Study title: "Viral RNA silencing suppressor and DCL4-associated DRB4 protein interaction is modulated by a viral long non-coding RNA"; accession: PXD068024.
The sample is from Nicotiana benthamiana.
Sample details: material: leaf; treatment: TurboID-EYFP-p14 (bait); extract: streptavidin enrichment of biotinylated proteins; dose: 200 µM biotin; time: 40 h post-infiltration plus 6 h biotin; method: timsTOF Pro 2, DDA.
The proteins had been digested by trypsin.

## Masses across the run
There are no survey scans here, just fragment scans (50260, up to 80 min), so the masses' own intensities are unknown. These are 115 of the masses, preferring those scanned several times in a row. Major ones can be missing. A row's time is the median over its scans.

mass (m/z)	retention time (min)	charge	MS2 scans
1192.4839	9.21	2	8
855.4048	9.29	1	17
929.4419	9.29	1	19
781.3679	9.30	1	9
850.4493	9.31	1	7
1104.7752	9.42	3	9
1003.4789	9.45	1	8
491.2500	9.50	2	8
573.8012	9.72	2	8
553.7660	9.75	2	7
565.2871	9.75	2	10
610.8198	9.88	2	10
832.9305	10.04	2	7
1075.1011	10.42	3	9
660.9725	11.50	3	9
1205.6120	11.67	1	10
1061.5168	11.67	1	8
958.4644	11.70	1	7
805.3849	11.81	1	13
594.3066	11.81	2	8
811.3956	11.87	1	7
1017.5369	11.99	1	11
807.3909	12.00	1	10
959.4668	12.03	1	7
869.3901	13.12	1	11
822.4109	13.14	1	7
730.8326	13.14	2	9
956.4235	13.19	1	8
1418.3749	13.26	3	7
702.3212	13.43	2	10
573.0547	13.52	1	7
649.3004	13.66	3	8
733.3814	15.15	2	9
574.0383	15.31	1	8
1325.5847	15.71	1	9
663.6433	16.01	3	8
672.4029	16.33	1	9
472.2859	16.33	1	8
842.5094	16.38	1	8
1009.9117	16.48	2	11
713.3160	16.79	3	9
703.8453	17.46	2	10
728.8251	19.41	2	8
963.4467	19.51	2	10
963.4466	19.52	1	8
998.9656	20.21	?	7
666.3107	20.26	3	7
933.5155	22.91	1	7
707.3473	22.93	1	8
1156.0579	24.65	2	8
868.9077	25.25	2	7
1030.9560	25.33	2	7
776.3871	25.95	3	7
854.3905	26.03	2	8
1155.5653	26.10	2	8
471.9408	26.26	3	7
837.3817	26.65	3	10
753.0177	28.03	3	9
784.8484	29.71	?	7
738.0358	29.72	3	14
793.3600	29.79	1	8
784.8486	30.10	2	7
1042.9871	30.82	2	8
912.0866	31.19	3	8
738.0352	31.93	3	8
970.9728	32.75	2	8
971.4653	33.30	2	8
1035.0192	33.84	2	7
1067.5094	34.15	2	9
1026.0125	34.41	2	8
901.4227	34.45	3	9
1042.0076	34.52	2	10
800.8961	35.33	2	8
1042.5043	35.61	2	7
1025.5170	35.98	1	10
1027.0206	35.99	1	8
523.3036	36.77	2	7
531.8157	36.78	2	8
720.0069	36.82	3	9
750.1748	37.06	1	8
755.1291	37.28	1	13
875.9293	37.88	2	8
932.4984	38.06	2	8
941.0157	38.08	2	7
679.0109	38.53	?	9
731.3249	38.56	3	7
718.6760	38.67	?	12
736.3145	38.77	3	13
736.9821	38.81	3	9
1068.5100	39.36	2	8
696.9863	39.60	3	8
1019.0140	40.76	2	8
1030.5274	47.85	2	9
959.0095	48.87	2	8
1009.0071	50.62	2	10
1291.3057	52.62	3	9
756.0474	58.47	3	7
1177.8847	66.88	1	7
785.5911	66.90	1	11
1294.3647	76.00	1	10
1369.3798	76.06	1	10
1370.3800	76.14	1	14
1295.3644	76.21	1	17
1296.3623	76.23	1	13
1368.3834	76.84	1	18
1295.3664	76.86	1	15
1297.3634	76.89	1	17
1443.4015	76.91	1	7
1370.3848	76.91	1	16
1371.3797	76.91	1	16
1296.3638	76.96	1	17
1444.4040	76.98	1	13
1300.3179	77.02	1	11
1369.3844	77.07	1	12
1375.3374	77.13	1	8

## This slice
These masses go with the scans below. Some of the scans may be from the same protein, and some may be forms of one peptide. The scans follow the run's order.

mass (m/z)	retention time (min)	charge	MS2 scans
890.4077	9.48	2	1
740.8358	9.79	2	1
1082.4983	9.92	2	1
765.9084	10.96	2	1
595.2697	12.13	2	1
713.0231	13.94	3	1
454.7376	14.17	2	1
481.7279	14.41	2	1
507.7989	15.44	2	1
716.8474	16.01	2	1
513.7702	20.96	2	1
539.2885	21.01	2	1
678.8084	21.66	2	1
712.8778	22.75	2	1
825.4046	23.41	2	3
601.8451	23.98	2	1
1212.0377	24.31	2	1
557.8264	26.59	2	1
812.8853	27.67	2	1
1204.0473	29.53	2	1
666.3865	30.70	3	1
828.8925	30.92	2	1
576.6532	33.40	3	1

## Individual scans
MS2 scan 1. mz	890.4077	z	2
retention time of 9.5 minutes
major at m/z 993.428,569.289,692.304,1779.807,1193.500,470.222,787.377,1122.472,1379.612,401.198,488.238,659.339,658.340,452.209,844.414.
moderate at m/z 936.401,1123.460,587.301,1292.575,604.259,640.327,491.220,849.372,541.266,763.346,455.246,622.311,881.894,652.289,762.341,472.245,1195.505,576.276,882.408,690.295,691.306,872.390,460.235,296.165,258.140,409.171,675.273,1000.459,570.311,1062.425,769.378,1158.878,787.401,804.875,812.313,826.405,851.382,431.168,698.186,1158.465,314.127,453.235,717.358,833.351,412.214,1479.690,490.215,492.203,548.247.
Proposed sequence: ATEVSVAEGSSASGGGDNGK (confidence 0.99)
Protein: Uncharacterized protein LOC104218509 (LOC104218509, A0A1U7VGW7, Nicotiana sylvestris)
Annotation:
| m/z | ion |
|---|---|
| 401.20 | b4 |
| 470.22 | b5-H2O |
| 488.24 | b5 |
| 569.29 | b6-H2O |
| 587.30 | b6 |
| 604.26 | y7 |
| 640.33 | b7-H2O |
| 658.34 | b7 |
| 690.30 | y16++ |
| 691.31 | y8 |
| 762.34 | y9 |
| 769.38 | b8-H2O |
| 787.38 | b8 |
| 826.41 | b9-H2O |
| 844.41 | b9 |
| 849.37 | y10 |
| 881.89 | precursor-NH3++ |
| 936.40 | y11 |
| 993.43 | y12 |
| 1000.46 | b11-H2O |
| 1122.47 | y13 |
| 1193.50 | y14 |
| 1292.58 | y15 |
| 1379.61 | y16 |
| 1779.81 | precursor |

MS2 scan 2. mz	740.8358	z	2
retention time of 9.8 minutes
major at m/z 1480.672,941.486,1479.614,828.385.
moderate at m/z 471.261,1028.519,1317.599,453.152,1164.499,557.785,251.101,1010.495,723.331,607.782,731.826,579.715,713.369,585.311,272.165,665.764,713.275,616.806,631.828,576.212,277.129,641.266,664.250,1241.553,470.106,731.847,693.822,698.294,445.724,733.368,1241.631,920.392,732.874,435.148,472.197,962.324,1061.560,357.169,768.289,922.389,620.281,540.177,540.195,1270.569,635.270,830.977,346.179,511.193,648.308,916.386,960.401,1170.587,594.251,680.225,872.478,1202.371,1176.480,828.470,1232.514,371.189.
Proposed sequence: YSSDSLDQNQAPR (confidence 0.99)
Protein: Uncharacterized protein LOC104241896 (LOC104241896, A0A1U7Y7D0, Nicotiana sylvestris)
Annotation:
| m/z | ion |
|---|---|
| 251.10 | b2 |
| 435.15 | b4-H2O |
| 471.26 | y4 |
| 540.20 | b5 |
| 585.31 | y5 |
| 635.27 | b6-H2O |
| 713.37 | y6 |
| 731.83 | precursor-H2O++ |
| 828.39 | y7 |
| 941.49 | y8 |
| 1010.50 | y9-H2O |
| 1028.52 | y9 |
| 1317.60 | y12 |
| 1480.67 | precursor |

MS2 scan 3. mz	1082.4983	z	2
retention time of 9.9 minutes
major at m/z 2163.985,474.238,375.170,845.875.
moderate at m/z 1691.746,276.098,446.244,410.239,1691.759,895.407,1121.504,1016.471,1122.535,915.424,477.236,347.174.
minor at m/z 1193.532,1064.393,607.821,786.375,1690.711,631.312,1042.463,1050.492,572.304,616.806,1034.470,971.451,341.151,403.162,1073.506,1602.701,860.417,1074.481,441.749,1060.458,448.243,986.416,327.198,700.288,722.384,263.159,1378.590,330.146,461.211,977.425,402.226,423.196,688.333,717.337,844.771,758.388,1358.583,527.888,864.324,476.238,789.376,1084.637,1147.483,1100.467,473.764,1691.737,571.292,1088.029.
Proposed sequence: M[+15.9949]GAVVPSQEGASSSATGSGPENK (confidence 0.99)
Protein: Zinc finger CCCH domain-containing protein 40 isoform X1 (LOC107802168, A0A1S4AWU8, Nicotiana tabacum)
Annotation:
| m/z | ion |
|---|---|
| 276.10 | b3 |
| 347.17 | a4 |
| 375.17 | b4 |
| 410.24 | b5-CH4SO |
| 446.24 | a5 |
| 474.24 | b5 |
| 571.29 | b6 |
| 631.31 | y6 |
| 688.33 | y7 |
| 722.38 | b8-CH4SO |
| 758.39 | a8 |
| 786.38 | b8 |
| 789.38 | y8 |
| 845.88 | y18++ |
| 860.42 | y9 |
| 895.41 | y19++ |
| 915.42 | b9 |
| 971.45 | y21-H2O++ |
| 1016.47 | y11-H2O |
| 1034.47 | y11 |
| 1050.49 | precursor-CH4SO++ |
| 1073.51 | precursor-H2O++ |
| 1121.50 | y12 |
| 1358.58 | b15-NH3 |
| 1378.59 | y15 |
| 1602.70 | b18-H2O |
| 2163.99 | precursor |

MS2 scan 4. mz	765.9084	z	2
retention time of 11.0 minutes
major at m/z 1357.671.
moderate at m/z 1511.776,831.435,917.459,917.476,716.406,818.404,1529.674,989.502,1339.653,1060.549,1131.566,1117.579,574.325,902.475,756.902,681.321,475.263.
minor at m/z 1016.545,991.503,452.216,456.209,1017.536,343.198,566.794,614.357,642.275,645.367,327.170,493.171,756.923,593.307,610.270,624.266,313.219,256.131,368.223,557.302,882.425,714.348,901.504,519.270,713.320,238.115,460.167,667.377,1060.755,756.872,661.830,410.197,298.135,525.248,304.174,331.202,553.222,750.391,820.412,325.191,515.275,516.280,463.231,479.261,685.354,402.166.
Proposed sequence: VAATATVVSNANTPSK (confidence 0.90)
Protein: Uncharacterized protein LOC104213193 (LOC104213193, A0A1U7VF47, Nicotiana sylvestris)
Annotation:
| m/z | ion |
|---|---|
| 325.19 | b4-H2O |
| 331.20 | y3 |
| 343.20 | b4 |
| 515.28 | b6 |
| 614.36 | b7 |
| 714.35 | y7-NH3 |
| 756.90 | precursor-H2O++ |
| 818.40 | y8 |
| 917.48 | y9 |
| 1016.55 | y10 |
| 1117.58 | y11 |
Apparently also in the isolation window: ATPEAASADAAVQTAR/2 at m/z 765.38, with y4 475.26, y6 645.37, y7 716.41, y8 831.44, y9 902.48, y10 989.50, y11 1060.55, y14 1357.67

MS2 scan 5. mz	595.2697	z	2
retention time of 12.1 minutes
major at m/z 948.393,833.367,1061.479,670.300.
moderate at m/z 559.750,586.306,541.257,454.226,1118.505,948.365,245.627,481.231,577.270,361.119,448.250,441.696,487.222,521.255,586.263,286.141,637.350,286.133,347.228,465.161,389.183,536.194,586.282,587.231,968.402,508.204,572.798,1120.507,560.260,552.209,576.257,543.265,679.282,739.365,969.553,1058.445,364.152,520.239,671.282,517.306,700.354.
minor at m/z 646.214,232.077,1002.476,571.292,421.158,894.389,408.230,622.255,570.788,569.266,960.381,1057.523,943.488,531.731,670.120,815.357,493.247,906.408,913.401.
Proposed sequence: AGIDYESSYGK (confidence 0.99)
Protein: Zinc finger CCCH domain-containing protein 40 isoform X1 (LOC107802168, A0A1S4AWU8, Nicotiana tabacum)
Annotation:
| m/z | ion |
|---|---|
| 286.14 | internal GID |
| 454.23 | y4 |
| 520.24 | b5 |
| 541.26 | y5 |
| 559.75 | y10++ |
| 586.26 | precursor-H2O++ |
| 670.30 | y6 |
| 815.36 | y7-H2O |
| 833.37 | y7 |
| 948.39 | y8 |
| 968.40 | b9-H2O |
| 1061.48 | y9 |
| 1118.51 | y10 |

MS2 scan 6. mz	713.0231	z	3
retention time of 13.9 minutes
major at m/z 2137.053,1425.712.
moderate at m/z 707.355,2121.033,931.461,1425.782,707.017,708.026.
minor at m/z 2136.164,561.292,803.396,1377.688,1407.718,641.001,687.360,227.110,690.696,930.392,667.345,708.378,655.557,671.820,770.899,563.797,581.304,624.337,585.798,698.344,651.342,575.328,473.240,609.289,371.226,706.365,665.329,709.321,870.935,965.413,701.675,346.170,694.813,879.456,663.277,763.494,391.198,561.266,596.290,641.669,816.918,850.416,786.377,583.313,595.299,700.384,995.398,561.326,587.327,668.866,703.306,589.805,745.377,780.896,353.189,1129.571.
Proposed sequence: ESYKAEQEKLQNQIDSAR (confidence 0.90)
Protein: Magnesium-chelatase subunit ChlI, chloroplastic (CHLI, O22436, Nicotiana tabacum)
Annotation:
| m/z | ion |
|---|---|
| 561.27 | b5-H2O |
| 561.29 | y5 |
| 651.34 | y11++ |
| 706.37 | y12-H2O++ |
| 707.02 | precursor-H2O+++ |
| 707.36 | precursor-NH3+++ |
| 786.38 | y7-NH3 |
| 803.40 | y7 |
| 870.94 | y15-NH3++ |
| 879.46 | y15++ |
| 931.46 | y8 |
| 965.41 | b8 |
| 2137.05 | precursor |

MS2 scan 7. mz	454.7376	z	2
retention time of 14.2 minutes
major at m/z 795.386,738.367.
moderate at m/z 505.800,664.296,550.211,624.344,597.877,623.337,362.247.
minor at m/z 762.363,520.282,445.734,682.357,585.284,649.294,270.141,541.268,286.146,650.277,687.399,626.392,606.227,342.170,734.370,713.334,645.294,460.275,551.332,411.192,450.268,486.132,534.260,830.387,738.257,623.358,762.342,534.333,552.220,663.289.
Proposed sequence: IGDYVDVK (confidence 0.95)
Protein: 60S ribosomal protein L21-2 (LOC104218767, A0A1U7W061, Nicotiana sylvestris)
Annotation:
| m/z | ion |
|---|---|
| 445.73 | precursor-H2O++ |
| 460.28 | y4 |
| 623.34 | y5 |
| 663.29 | b6 |
| 734.37 | a7 |
| 738.37 | y6 |
| 762.36 | b7 |
| 795.39 | y7 |

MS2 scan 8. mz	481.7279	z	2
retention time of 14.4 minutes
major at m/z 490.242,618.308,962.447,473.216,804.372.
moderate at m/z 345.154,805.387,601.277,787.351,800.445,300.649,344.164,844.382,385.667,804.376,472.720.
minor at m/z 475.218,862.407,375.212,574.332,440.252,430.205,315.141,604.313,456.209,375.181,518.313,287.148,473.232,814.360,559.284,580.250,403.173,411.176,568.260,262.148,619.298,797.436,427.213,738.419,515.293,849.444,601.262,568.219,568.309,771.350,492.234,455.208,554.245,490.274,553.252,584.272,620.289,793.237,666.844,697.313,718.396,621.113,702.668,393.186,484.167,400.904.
Proposed sequence: TGWQPMSR (confidence 0.99)
Protein: Expansin (LOC104240826, A0A1U7XSW7, Nicotiana sylvestris)
Annotation:
| m/z | ion |
|---|---|
| 262.15 | y2 |
| 287.15 | internal WQ-CO |
| 300.65 | y5-H2O++ |
| 315.14 | internal WQ |
| 345.15 | b3 |
| 375.18 | y3-H2O |
| 393.19 | y3 |
| 455.21 | b4-H2O |
| 472.72 | precursor-H2O++ |
| 473.22 | b4 |
| 490.24 | y4 |
| 601.28 | y5-NH3 |
| 618.31 | y5 |
| 787.35 | y6-NH3 |
| 804.38 | y6 |
| 844.38 | y7-NH3 |
| 962.45 | precursor |

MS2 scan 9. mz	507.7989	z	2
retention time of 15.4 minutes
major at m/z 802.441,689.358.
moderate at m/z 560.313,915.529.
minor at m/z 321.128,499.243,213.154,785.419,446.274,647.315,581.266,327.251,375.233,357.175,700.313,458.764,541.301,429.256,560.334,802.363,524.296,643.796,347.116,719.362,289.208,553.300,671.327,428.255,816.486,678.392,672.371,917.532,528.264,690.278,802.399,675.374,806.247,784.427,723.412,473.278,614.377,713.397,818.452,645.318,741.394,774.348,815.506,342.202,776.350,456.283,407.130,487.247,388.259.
Proposed sequence: VILENATVR (confidence 0.99)
Protein: Coatomer subunit gamma (LOC104246704, A0A1U7YPW1, Nicotiana sylvestris)
Annotation:
| m/z | ion |
|---|---|
| 357.18 | internal LEN |
| 375.23 | y3 |
| 428.26 | y4-H2O |
| 446.27 | y4 |
| 560.31 | y5 |
| 689.36 | y6 |
| 723.41 | b7-H2O |
| 784.43 | y7-H2O |
| 785.42 | y7-NH3 |
| 802.44 | y7 |
| 915.53 | y8 |

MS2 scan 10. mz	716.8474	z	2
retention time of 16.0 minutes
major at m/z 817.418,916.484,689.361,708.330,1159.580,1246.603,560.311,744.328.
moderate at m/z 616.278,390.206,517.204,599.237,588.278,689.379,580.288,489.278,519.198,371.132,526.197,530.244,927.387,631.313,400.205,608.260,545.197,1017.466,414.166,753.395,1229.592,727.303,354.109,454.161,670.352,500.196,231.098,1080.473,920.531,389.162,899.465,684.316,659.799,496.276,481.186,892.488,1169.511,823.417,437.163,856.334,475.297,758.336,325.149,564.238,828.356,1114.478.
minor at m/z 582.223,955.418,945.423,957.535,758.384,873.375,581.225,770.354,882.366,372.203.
Proposed sequence: WSNEVQEAVQSR (confidence 0.99)
Protein: Coatomer subunit gamma (LOC104246704, A0A1U7YPW1, Nicotiana sylvestris)
Annotation:
| m/z | ion |
|---|---|
| 371.13 | b3-NH3 |
| 372.20 | y3-H2O |
| 390.21 | y3 |
| 400.21 | y7-H2O++ |
| 489.28 | y4 |
| 517.20 | b4 |
| 560.31 | y5 |
| 580.29 | y10++ |
| 588.28 | a5 |
| 616.28 | b5 |
| 689.36 | y6 |
| 708.33 | precursor-NH3++ |
| 727.30 | b6-NH3 |
| 744.33 | b6 |
| 817.42 | y7 |
| 873.38 | b7 |
| 899.47 | y8-NH3 |
| 916.48 | y8 |
| 927.39 | b8-NH3 |
| 1159.58 | y10 |
| 1229.59 | y11-NH3 |
| 1246.60 | y11 |

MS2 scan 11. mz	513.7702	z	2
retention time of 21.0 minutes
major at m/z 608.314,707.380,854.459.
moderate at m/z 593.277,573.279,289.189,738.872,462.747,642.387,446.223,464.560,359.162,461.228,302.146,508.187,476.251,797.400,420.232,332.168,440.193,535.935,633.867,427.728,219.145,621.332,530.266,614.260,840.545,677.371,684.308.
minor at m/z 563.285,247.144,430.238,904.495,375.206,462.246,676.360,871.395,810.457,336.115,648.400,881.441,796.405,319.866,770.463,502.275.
Proposed sequence: ATFVGAGFTR (confidence 0.90)
Protein: Ribosome biogenesis protein NSA2 homolog (LOC104234271, A0A1U7X8X9, Nicotiana sylvestris)
Annotation:
| m/z | ion |
|---|---|
| 247.14 | internal FV |
| 302.15 | b3-H2O |
| 427.73 | y8++ |
| 462.25 | y4-H2O |
| 476.25 | b5 |
| 608.31 | y6 |
| 707.38 | y7 |
| 854.46 | y8 |

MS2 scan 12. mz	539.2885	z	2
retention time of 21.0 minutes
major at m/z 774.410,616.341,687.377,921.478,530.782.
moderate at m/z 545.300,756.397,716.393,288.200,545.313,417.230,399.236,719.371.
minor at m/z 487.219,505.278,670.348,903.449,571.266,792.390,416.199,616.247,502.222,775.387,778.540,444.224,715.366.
Proposed sequence: GVFSAAEQIR (confidence 0.99)
Protein: Uncharacterized protein LOC104234545 (LOC104234545, A0A1U7X2P6, Nicotiana sylvestris)
Annotation:
| m/z | ion |
|---|---|
| 288.20 | y2 |
| 399.24 | y3-NH3 |
| 444.22 | b5-H2O |
| 545.30 | y4 |
| 616.34 | y5 |
| 670.35 | y6-NH3 |
| 687.38 | y6 |
| 756.40 | y7-H2O |
| 774.41 | y7 |
| 903.45 | b9 |
| 921.48 | y8 |

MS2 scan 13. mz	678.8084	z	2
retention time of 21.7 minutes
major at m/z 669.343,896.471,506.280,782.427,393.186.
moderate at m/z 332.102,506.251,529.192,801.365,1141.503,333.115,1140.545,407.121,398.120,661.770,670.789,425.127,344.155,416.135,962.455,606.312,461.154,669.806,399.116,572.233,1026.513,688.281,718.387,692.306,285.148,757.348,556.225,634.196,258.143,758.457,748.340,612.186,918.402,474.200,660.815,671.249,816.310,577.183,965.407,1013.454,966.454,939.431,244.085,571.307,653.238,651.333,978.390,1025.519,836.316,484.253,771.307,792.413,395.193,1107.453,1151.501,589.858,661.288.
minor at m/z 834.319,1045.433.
Proposed sequence: TDDENIYISMR (confidence 0.99)
Protein: Uncharacterized protein LOC104218509 (LOC104218509, A0A1U7VGW7, Nicotiana sylvestris)
Annotation:
| m/z | ion |
|---|---|
| 461.15 | b4 |
| 506.28 | y4 |
| 651.33 | y5-H2O |
| 669.34 | y5 |
| 669.81 | precursor-H2O++ |
| 671.25 | b6-NH3 |
| 688.28 | b6 |
| 782.43 | y6 |
| 834.32 | b7-NH3 |
| 896.47 | y7 |
| 1025.52 | y8 |
| 1140.55 | y9 |

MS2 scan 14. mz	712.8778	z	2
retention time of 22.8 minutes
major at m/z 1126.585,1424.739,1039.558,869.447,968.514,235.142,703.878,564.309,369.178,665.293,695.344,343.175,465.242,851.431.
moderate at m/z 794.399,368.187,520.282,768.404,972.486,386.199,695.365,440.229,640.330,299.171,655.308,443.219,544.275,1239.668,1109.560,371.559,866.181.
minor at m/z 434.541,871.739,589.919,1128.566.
Proposed sequence: NALSAVTIDHDLR (confidence 0.99)
Protein: Magnesium-chelatase subunit ChlI, chloroplastic (CHLI, O22436, Nicotiana tabacum)
Annotation:
| m/z | ion |
|---|---|
| 299.17 | b3 |
| 368.19 | b4-H2O |
| 369.18 | b4-NH3 |
| 386.20 | b4 |
| 520.28 | y9++ |
| 640.33 | b7-NH3 |
| 655.31 | y5 |
| 703.88 | precursor-H2O++ |
| 768.40 | y6 |
| 851.43 | y7-H2O |
| 869.45 | y7 |
| 968.51 | y8 |
| 1039.56 | y9 |
| 1109.56 | y10-NH3 |
| 1126.59 | y10 |
| 1239.67 | y11 |
| 1424.74 | precursor |

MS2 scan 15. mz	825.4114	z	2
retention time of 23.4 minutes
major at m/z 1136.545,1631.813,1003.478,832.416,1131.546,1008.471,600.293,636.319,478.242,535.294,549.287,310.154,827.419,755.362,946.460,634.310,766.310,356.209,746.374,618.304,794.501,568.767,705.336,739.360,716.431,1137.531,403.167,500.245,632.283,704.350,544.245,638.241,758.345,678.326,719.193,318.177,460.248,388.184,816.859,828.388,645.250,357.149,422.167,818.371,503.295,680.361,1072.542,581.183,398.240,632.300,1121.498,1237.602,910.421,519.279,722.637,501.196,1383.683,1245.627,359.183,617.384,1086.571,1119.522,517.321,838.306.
Proposed sequence: ELYLQGNSIGDEGVR (confidence 0.90)
Protein: Protein NLRC3 (LOC104218915, A0A1U7VZK5, Nicotiana sylvestris)
Annotation:
| m/z | ion |
|---|---|
| 388.18 | b3-H2O |
| 460.25 | y4 |
| 519.28 | b4 |
| 632.30 | y6 |
| 704.35 | b6 |
| 832.42 | y8 |
| 946.46 | y9 |
| 1003.48 | y10 |
| 1131.55 | y11 |

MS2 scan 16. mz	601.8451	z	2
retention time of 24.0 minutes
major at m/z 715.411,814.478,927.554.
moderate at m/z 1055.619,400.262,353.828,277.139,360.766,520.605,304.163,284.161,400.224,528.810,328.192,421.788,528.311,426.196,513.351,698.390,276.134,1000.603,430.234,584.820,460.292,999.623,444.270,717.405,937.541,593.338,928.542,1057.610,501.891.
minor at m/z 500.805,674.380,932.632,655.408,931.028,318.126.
Proposed sequence: FGALVDSLKPR (confidence 0.99)
Protein: Coatomer subunit gamma (LOC104246704, A0A1U7YPW1, Nicotiana sylvestris)
Annotation:
| m/z | ion |
|---|---|
| 276.13 | b3 |
| 400.26 | y3 |
| 513.35 | y4 |
| 528.31 | y10++ |
| 528.81 | y10++ iso1 |
| 593.34 | precursor-NH3++ |
| 698.39 | y6-NH3 |
| 715.41 | y6 |
| 814.48 | y7 |
| 927.55 | y8 |
| 1055.62 | y10 |

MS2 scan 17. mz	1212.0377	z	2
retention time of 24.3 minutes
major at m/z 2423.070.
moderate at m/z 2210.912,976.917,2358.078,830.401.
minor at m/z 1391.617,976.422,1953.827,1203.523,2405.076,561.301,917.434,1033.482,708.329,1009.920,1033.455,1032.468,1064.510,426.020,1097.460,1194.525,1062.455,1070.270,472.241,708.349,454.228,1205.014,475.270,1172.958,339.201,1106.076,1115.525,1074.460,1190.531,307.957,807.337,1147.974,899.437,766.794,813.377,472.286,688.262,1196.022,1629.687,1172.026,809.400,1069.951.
Proposed sequence: VISGDPFNSDPDDQEVM[+15.9949]SAEVR (confidence 0.90)
Protein: Magnesium-chelatase subunit ChlI, chloroplastic (CHLI, O22436, Nicotiana tabacum)
Annotation:
| m/z | ion |
|---|---|
| 339.20 | b4-H2O |
| 454.23 | b5-H2O |
| 472.24 | b5 |
| 561.30 | y5 |
| 708.33 | y6 |
| 813.38 | b8-NH3 |
| 830.40 | b8 |
| 899.44 | b9-H2O |
| 917.43 | b9 |
| 976.42 | y17++ |
| 976.92 | y17++ iso1 |
| 1032.47 | b10 |
| 1062.46 | y19++ |
| 1064.51 | y9 |
| 1097.46 | y20-NH3++ |
| 1203.52 | precursor-NH3++ |
| 1391.62 | y12 |
| 2210.91 | y20 |
| 2423.07 | precursor |

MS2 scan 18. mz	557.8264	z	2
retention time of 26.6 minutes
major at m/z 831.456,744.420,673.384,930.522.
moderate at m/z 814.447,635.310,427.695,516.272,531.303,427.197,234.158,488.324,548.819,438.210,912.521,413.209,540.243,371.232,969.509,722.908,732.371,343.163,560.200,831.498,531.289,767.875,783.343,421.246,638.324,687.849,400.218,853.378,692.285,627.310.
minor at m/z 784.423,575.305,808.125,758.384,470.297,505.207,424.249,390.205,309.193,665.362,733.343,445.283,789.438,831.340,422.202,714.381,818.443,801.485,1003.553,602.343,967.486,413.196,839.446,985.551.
Proposed sequence: LAVSAADLNLK (confidence 0.99)
Protein: Ubiquitin-like modifier-activating enzyme ATG7 (LOC104248833, A0A1U7YXK4, Nicotiana sylvestris)
Annotation:
| m/z | ion |
|---|---|
| 371.23 | b4 |
| 424.25 | b5-H2O |
| 470.30 | y4-NH3 |
| 548.82 | precursor-H2O++ |
| 602.34 | y5 |
| 673.38 | y6 |
| 744.42 | y7 |
| 831.46 | y8 |
| 912.52 | y9-H2O |
| 930.52 | y9 |

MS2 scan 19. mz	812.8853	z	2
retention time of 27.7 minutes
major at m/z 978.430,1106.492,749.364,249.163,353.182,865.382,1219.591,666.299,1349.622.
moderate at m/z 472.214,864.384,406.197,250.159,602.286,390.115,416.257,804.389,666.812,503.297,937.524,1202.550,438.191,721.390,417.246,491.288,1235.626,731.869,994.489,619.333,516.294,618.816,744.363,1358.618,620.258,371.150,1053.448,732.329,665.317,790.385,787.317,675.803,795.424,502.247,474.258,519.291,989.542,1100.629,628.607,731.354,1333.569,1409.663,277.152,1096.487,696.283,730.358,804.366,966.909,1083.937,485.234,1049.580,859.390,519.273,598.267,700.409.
Proposed sequence: YLELQNDMDSLQR (confidence 0.99)
Protein: Root phototropism protein 3-like (LOC104249198, A0A1U7YIE4, Nicotiana sylvestris)
Annotation:
| m/z | ion |
|---|---|
| 249.16 | a2 |
| 277.15 | b2 |
| 406.20 | b3 |
| 416.26 | y3 |
| 485.23 | internal ELQN |
| 491.29 | a4 |
| 503.30 | y4 |
| 519.27 | b4 |
| 666.30 | y11-NH3++ |
| 731.35 | y12++ |
| 732.33 | y6-NH3 |
| 744.36 | b6-NH3 |
| 749.36 | y6 |
| 804.37 | precursor-NH3++ |
| 859.39 | b7-NH3 |
| 864.38 | y7 |
| 978.43 | y8 |
| 1106.49 | y9 |
| 1202.55 | y10-NH3 |
| 1219.59 | y10 |

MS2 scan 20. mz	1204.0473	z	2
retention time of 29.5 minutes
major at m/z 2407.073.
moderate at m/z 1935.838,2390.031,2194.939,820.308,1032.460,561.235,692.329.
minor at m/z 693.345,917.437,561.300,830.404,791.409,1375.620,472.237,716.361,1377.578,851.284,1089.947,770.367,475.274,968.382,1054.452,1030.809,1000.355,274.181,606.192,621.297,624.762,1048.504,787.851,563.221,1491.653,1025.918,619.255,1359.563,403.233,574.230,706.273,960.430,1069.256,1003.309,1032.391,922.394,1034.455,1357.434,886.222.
Relative to scan 17, this peptide measures about 15.98 Da lighter. Shared peaks include scan 17's b5, b8, b9, b10 and y5. Shifted by that mass, divided by the ion's charge: that scan's y12 to 1375.62, y19++ to 1054.45, y20 to 2194.94.
Proposed sequence: VISGDPFNSDPDDQEVMSAEVR (confidence 0.99)
Protein: Magnesium-chelatase subunit ChlI, chloroplastic (CHLI, O22436, Nicotiana tabacum)
Annotation:
| m/z | ion |
|---|---|
| 403.23 | y3 |
| 472.24 | b5 |
| 561.30 | y5 |
| 692.33 | y6 |
| 716.36 | b7 |
| 791.41 | y7 |
| 830.40 | b8 |
| 917.44 | b9 |
| 1025.92 | y18++ |
| 1032.46 | b10 |
| 1048.50 | y9 |
| 1054.45 | y19++ |
| 1359.56 | b13 |
| 1375.62 | y12 |
| 1935.84 | y17 |
| 2194.94 | y20 |
| 2407.07 | precursor |

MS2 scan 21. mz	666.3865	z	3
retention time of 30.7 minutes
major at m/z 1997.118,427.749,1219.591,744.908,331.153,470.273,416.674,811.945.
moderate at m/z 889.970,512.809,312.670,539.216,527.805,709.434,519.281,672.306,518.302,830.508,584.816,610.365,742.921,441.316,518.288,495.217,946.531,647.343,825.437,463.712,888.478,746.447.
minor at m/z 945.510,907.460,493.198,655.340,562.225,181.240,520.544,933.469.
Proposed sequence: LRKDPLESIDSGVLVVEK (confidence 0.65)
Protein: Magnesium-chelatase subunit ChlI, chloroplastic (CHLI, O22436, Nicotiana tabacum), if the peptide is right
Annotation:
| m/z | ion |
|---|---|
| 470.27 | b8++ |
| 518.30 | b9-NH3++ |
| 610.37 | b5 |
| 647.34 | b12-H2O++ |
| 742.92 | y14++ |
| 811.95 | b15++ |
| 830.51 | y8 |
| 945.51 | y9 |

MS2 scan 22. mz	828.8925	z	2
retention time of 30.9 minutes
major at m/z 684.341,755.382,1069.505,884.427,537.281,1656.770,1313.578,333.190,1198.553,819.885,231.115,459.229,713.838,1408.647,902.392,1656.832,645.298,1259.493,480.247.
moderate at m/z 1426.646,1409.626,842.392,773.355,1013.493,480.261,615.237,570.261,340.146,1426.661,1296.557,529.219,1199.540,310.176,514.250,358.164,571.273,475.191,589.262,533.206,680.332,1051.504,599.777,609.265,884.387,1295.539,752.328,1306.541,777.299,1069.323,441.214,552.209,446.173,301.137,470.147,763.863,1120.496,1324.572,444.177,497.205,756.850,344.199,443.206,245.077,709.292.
Proposed sequence: MVIDEGQEAFGFTGR (confidence 0.99)
Protein: Uncharacterized protein LOC104218509 (LOC104218509, A0A1U7VGW7, Nicotiana sylvestris)
Annotation:
| m/z | ion |
|---|---|
| 231.12 | b2 |
| 245.08 | internal DE |
| 333.19 | y3 |
| 344.20 | b3 |
| 358.16 | internal IDE |
| 441.21 | b4-H2O |
| 459.23 | b4 |
| 480.26 | y4 |
| 537.28 | y5 |
| 570.26 | b5-H2O |
| 599.78 | y11++ |
| 645.30 | b6 |
| 684.34 | y6 |
| 713.84 | y13++ |
| 755.38 | y7 |
| 773.36 | b7 |
| 819.89 | precursor-H2O++ |
| 884.39 | b8-H2O |
| 884.43 | y8 |
| 902.39 | b8 |
| 1051.50 | y10-H2O |
| 1069.51 | y10 |
| 1120.50 | b10 |
| 1198.55 | y11 |
| 1296.56 | y12-NH3 |
| 1313.58 | y12 |
| 1324.57 | b12 |
| 1408.65 | y13-H2O |
| 1409.63 | y13-NH3 |
| 1426.66 | y13 |
| 1656.77 | precursor |

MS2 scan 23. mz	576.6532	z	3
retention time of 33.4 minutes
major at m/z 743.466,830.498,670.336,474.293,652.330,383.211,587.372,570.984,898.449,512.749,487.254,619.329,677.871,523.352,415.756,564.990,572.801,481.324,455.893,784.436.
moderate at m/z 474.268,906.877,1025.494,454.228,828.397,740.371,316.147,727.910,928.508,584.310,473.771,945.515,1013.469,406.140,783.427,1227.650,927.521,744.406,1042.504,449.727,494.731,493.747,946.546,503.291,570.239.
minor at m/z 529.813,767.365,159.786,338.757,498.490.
Proposed sequence: KDPLESIDSGVLVVEK (confidence 0.90)
Protein: Magnesium-chelatase subunit ChlI, chloroplastic (CHLI, O22436, Nicotiana tabacum)
Annotation:
| m/z | ion |
|---|---|
| 383.21 | b7-H2O++ |
| 415.76 | y8++ |
| 449.73 | b8++ |
| 474.29 | y4 |
| 512.75 | b10-H2O++ |
| 529.81 | y10++ |
| 570.98 | precursor-NH3+++ |
| 587.37 | y5 |
| 619.33 | b12-NH3++ |
| 652.33 | b6-H2O |
| 670.34 | b6 |
| 743.47 | y7 |
| 783.43 | b7 |
| 830.50 | y8 |
| 898.45 | b8 |
| 927.52 | y9-H2O |
| 928.51 | y9-NH3 |
| 945.52 | y9 |
| 1025.49 | b10-NH3 |
| 1042.50 | b10 |

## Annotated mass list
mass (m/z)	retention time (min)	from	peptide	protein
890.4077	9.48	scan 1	ATEVSVAEGSSASGGGDNGK	Uncharacterized protein LOC104218509 (A0A1U7VGW7)
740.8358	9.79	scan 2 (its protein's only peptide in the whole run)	YSSDSLDQNQAPR	Uncharacterized protein LOC104241896 (A0A1U7Y7D0) (rests on one peptide)
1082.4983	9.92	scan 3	M[+15.9949]GAVVPSQEGASSSATGSGPENK	Zinc finger CCCH domain-containing protein 40 isoform X1 (A0A1S4AWU8)
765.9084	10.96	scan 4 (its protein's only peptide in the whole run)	VAATATVVSNANTPSK	Uncharacterized protein LOC104213193 (A0A1U7VF47) (rests on one peptide)
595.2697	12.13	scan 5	AGIDYESSYGK	Zinc finger CCCH domain-containing protein 40 isoform X1 (A0A1S4AWU8)
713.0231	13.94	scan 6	ESYKAEQEKLQNQIDSAR	CHLI
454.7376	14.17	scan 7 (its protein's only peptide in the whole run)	IGDYVDVK	60S ribosomal protein L21-2 (A0A1U7W061) (rests on one peptide)
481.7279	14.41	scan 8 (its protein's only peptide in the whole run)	TGWQPMSR	Expansin (A0A1U7XSW7) (rests on one peptide)
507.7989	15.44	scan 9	VILENATVR	Coatomer subunit gamma (A0A1U7YPW1)
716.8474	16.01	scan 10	WSNEVQEAVQSR	Coatomer subunit gamma (A0A1U7YPW1)
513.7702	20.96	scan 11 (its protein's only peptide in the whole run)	ATFVGAGFTR	Ribosome biogenesis protein NSA2 homolog (A0A1U7X8X9) (rests on one peptide)
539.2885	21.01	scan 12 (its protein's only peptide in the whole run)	GVFSAAEQIR	Uncharacterized protein LOC104234545 (A0A1U7X2P6) (rests on one peptide)
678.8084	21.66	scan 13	TDDENIYISMR	Uncharacterized protein LOC104218509 (A0A1U7VGW7)
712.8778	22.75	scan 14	NALSAVTIDHDLR	CHLI
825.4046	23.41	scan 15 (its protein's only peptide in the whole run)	ELYLQGNSIGDEGVR	Protein NLRC3 (A0A1U7VZK5) (rests on one peptide)
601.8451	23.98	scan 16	FGALVDSLKPR	Coatomer subunit gamma (A0A1U7YPW1)
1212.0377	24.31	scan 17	VISGDPFNSDPDDQEVM[+15.9949]SAEVR	CHLI
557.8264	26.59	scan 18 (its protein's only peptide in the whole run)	LAVSAADLNLK	Ubiquitin-like modifier-activating enzyme ATG7 (A0A1U7YXK4) (rests on one peptide)
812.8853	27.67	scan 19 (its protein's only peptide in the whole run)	YLELQNDMDSLQR	Root phototropism protein 3-like (A0A1U7YIE4) (rests on one peptide)
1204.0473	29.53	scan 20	VISGDPFNSDPDDQEVMSAEVR	CHLI
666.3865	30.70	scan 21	LRKDPLESIDSGVLVVEK (uncertain)	CHLI, if the peptide is right
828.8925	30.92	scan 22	MVIDEGQEAFGFTGR	Uncharacterized protein LOC104218509 (A0A1U7VGW7)
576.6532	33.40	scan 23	KDPLESIDSGVLVVEK	CHLI

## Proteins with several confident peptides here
- Scans 1, 13 and 22: 3 peptides of Uncharacterized protein LOC104218509 (LOC104218509, A0A1U7VGW7, Nicotiana sylvestris). These scans cover residues 65-84, 191-201 and 234-248 of its 293 residues.
- Scans 3 and 5: 2 peptides of Zinc finger CCCH domain-containing protein 40 isoform X1 (LOC107802168, A0A1S4AWU8, Nicotiana tabacum). These scans cover residues 128-138 and 375-397 of its 478 residues.
- Scans 6, 14, 17, 20 and 23: 4 peptides of Magnesium-chelatase subunit ChlI, chloroplastic (CHLI, O22436, Nicotiana tabacum). These scans cover residues 143-164, 319-349 and 405-420 of its 426 residues. Scan 21 may belong here too.
- Scans 9, 10 and 16: 3 peptides of Coatomer subunit gamma (LOC104246704, A0A1U7YPW1, Nicotiana sylvestris). These scans cover residues 179-190, 484-492 and 502-512 of its 886 residues.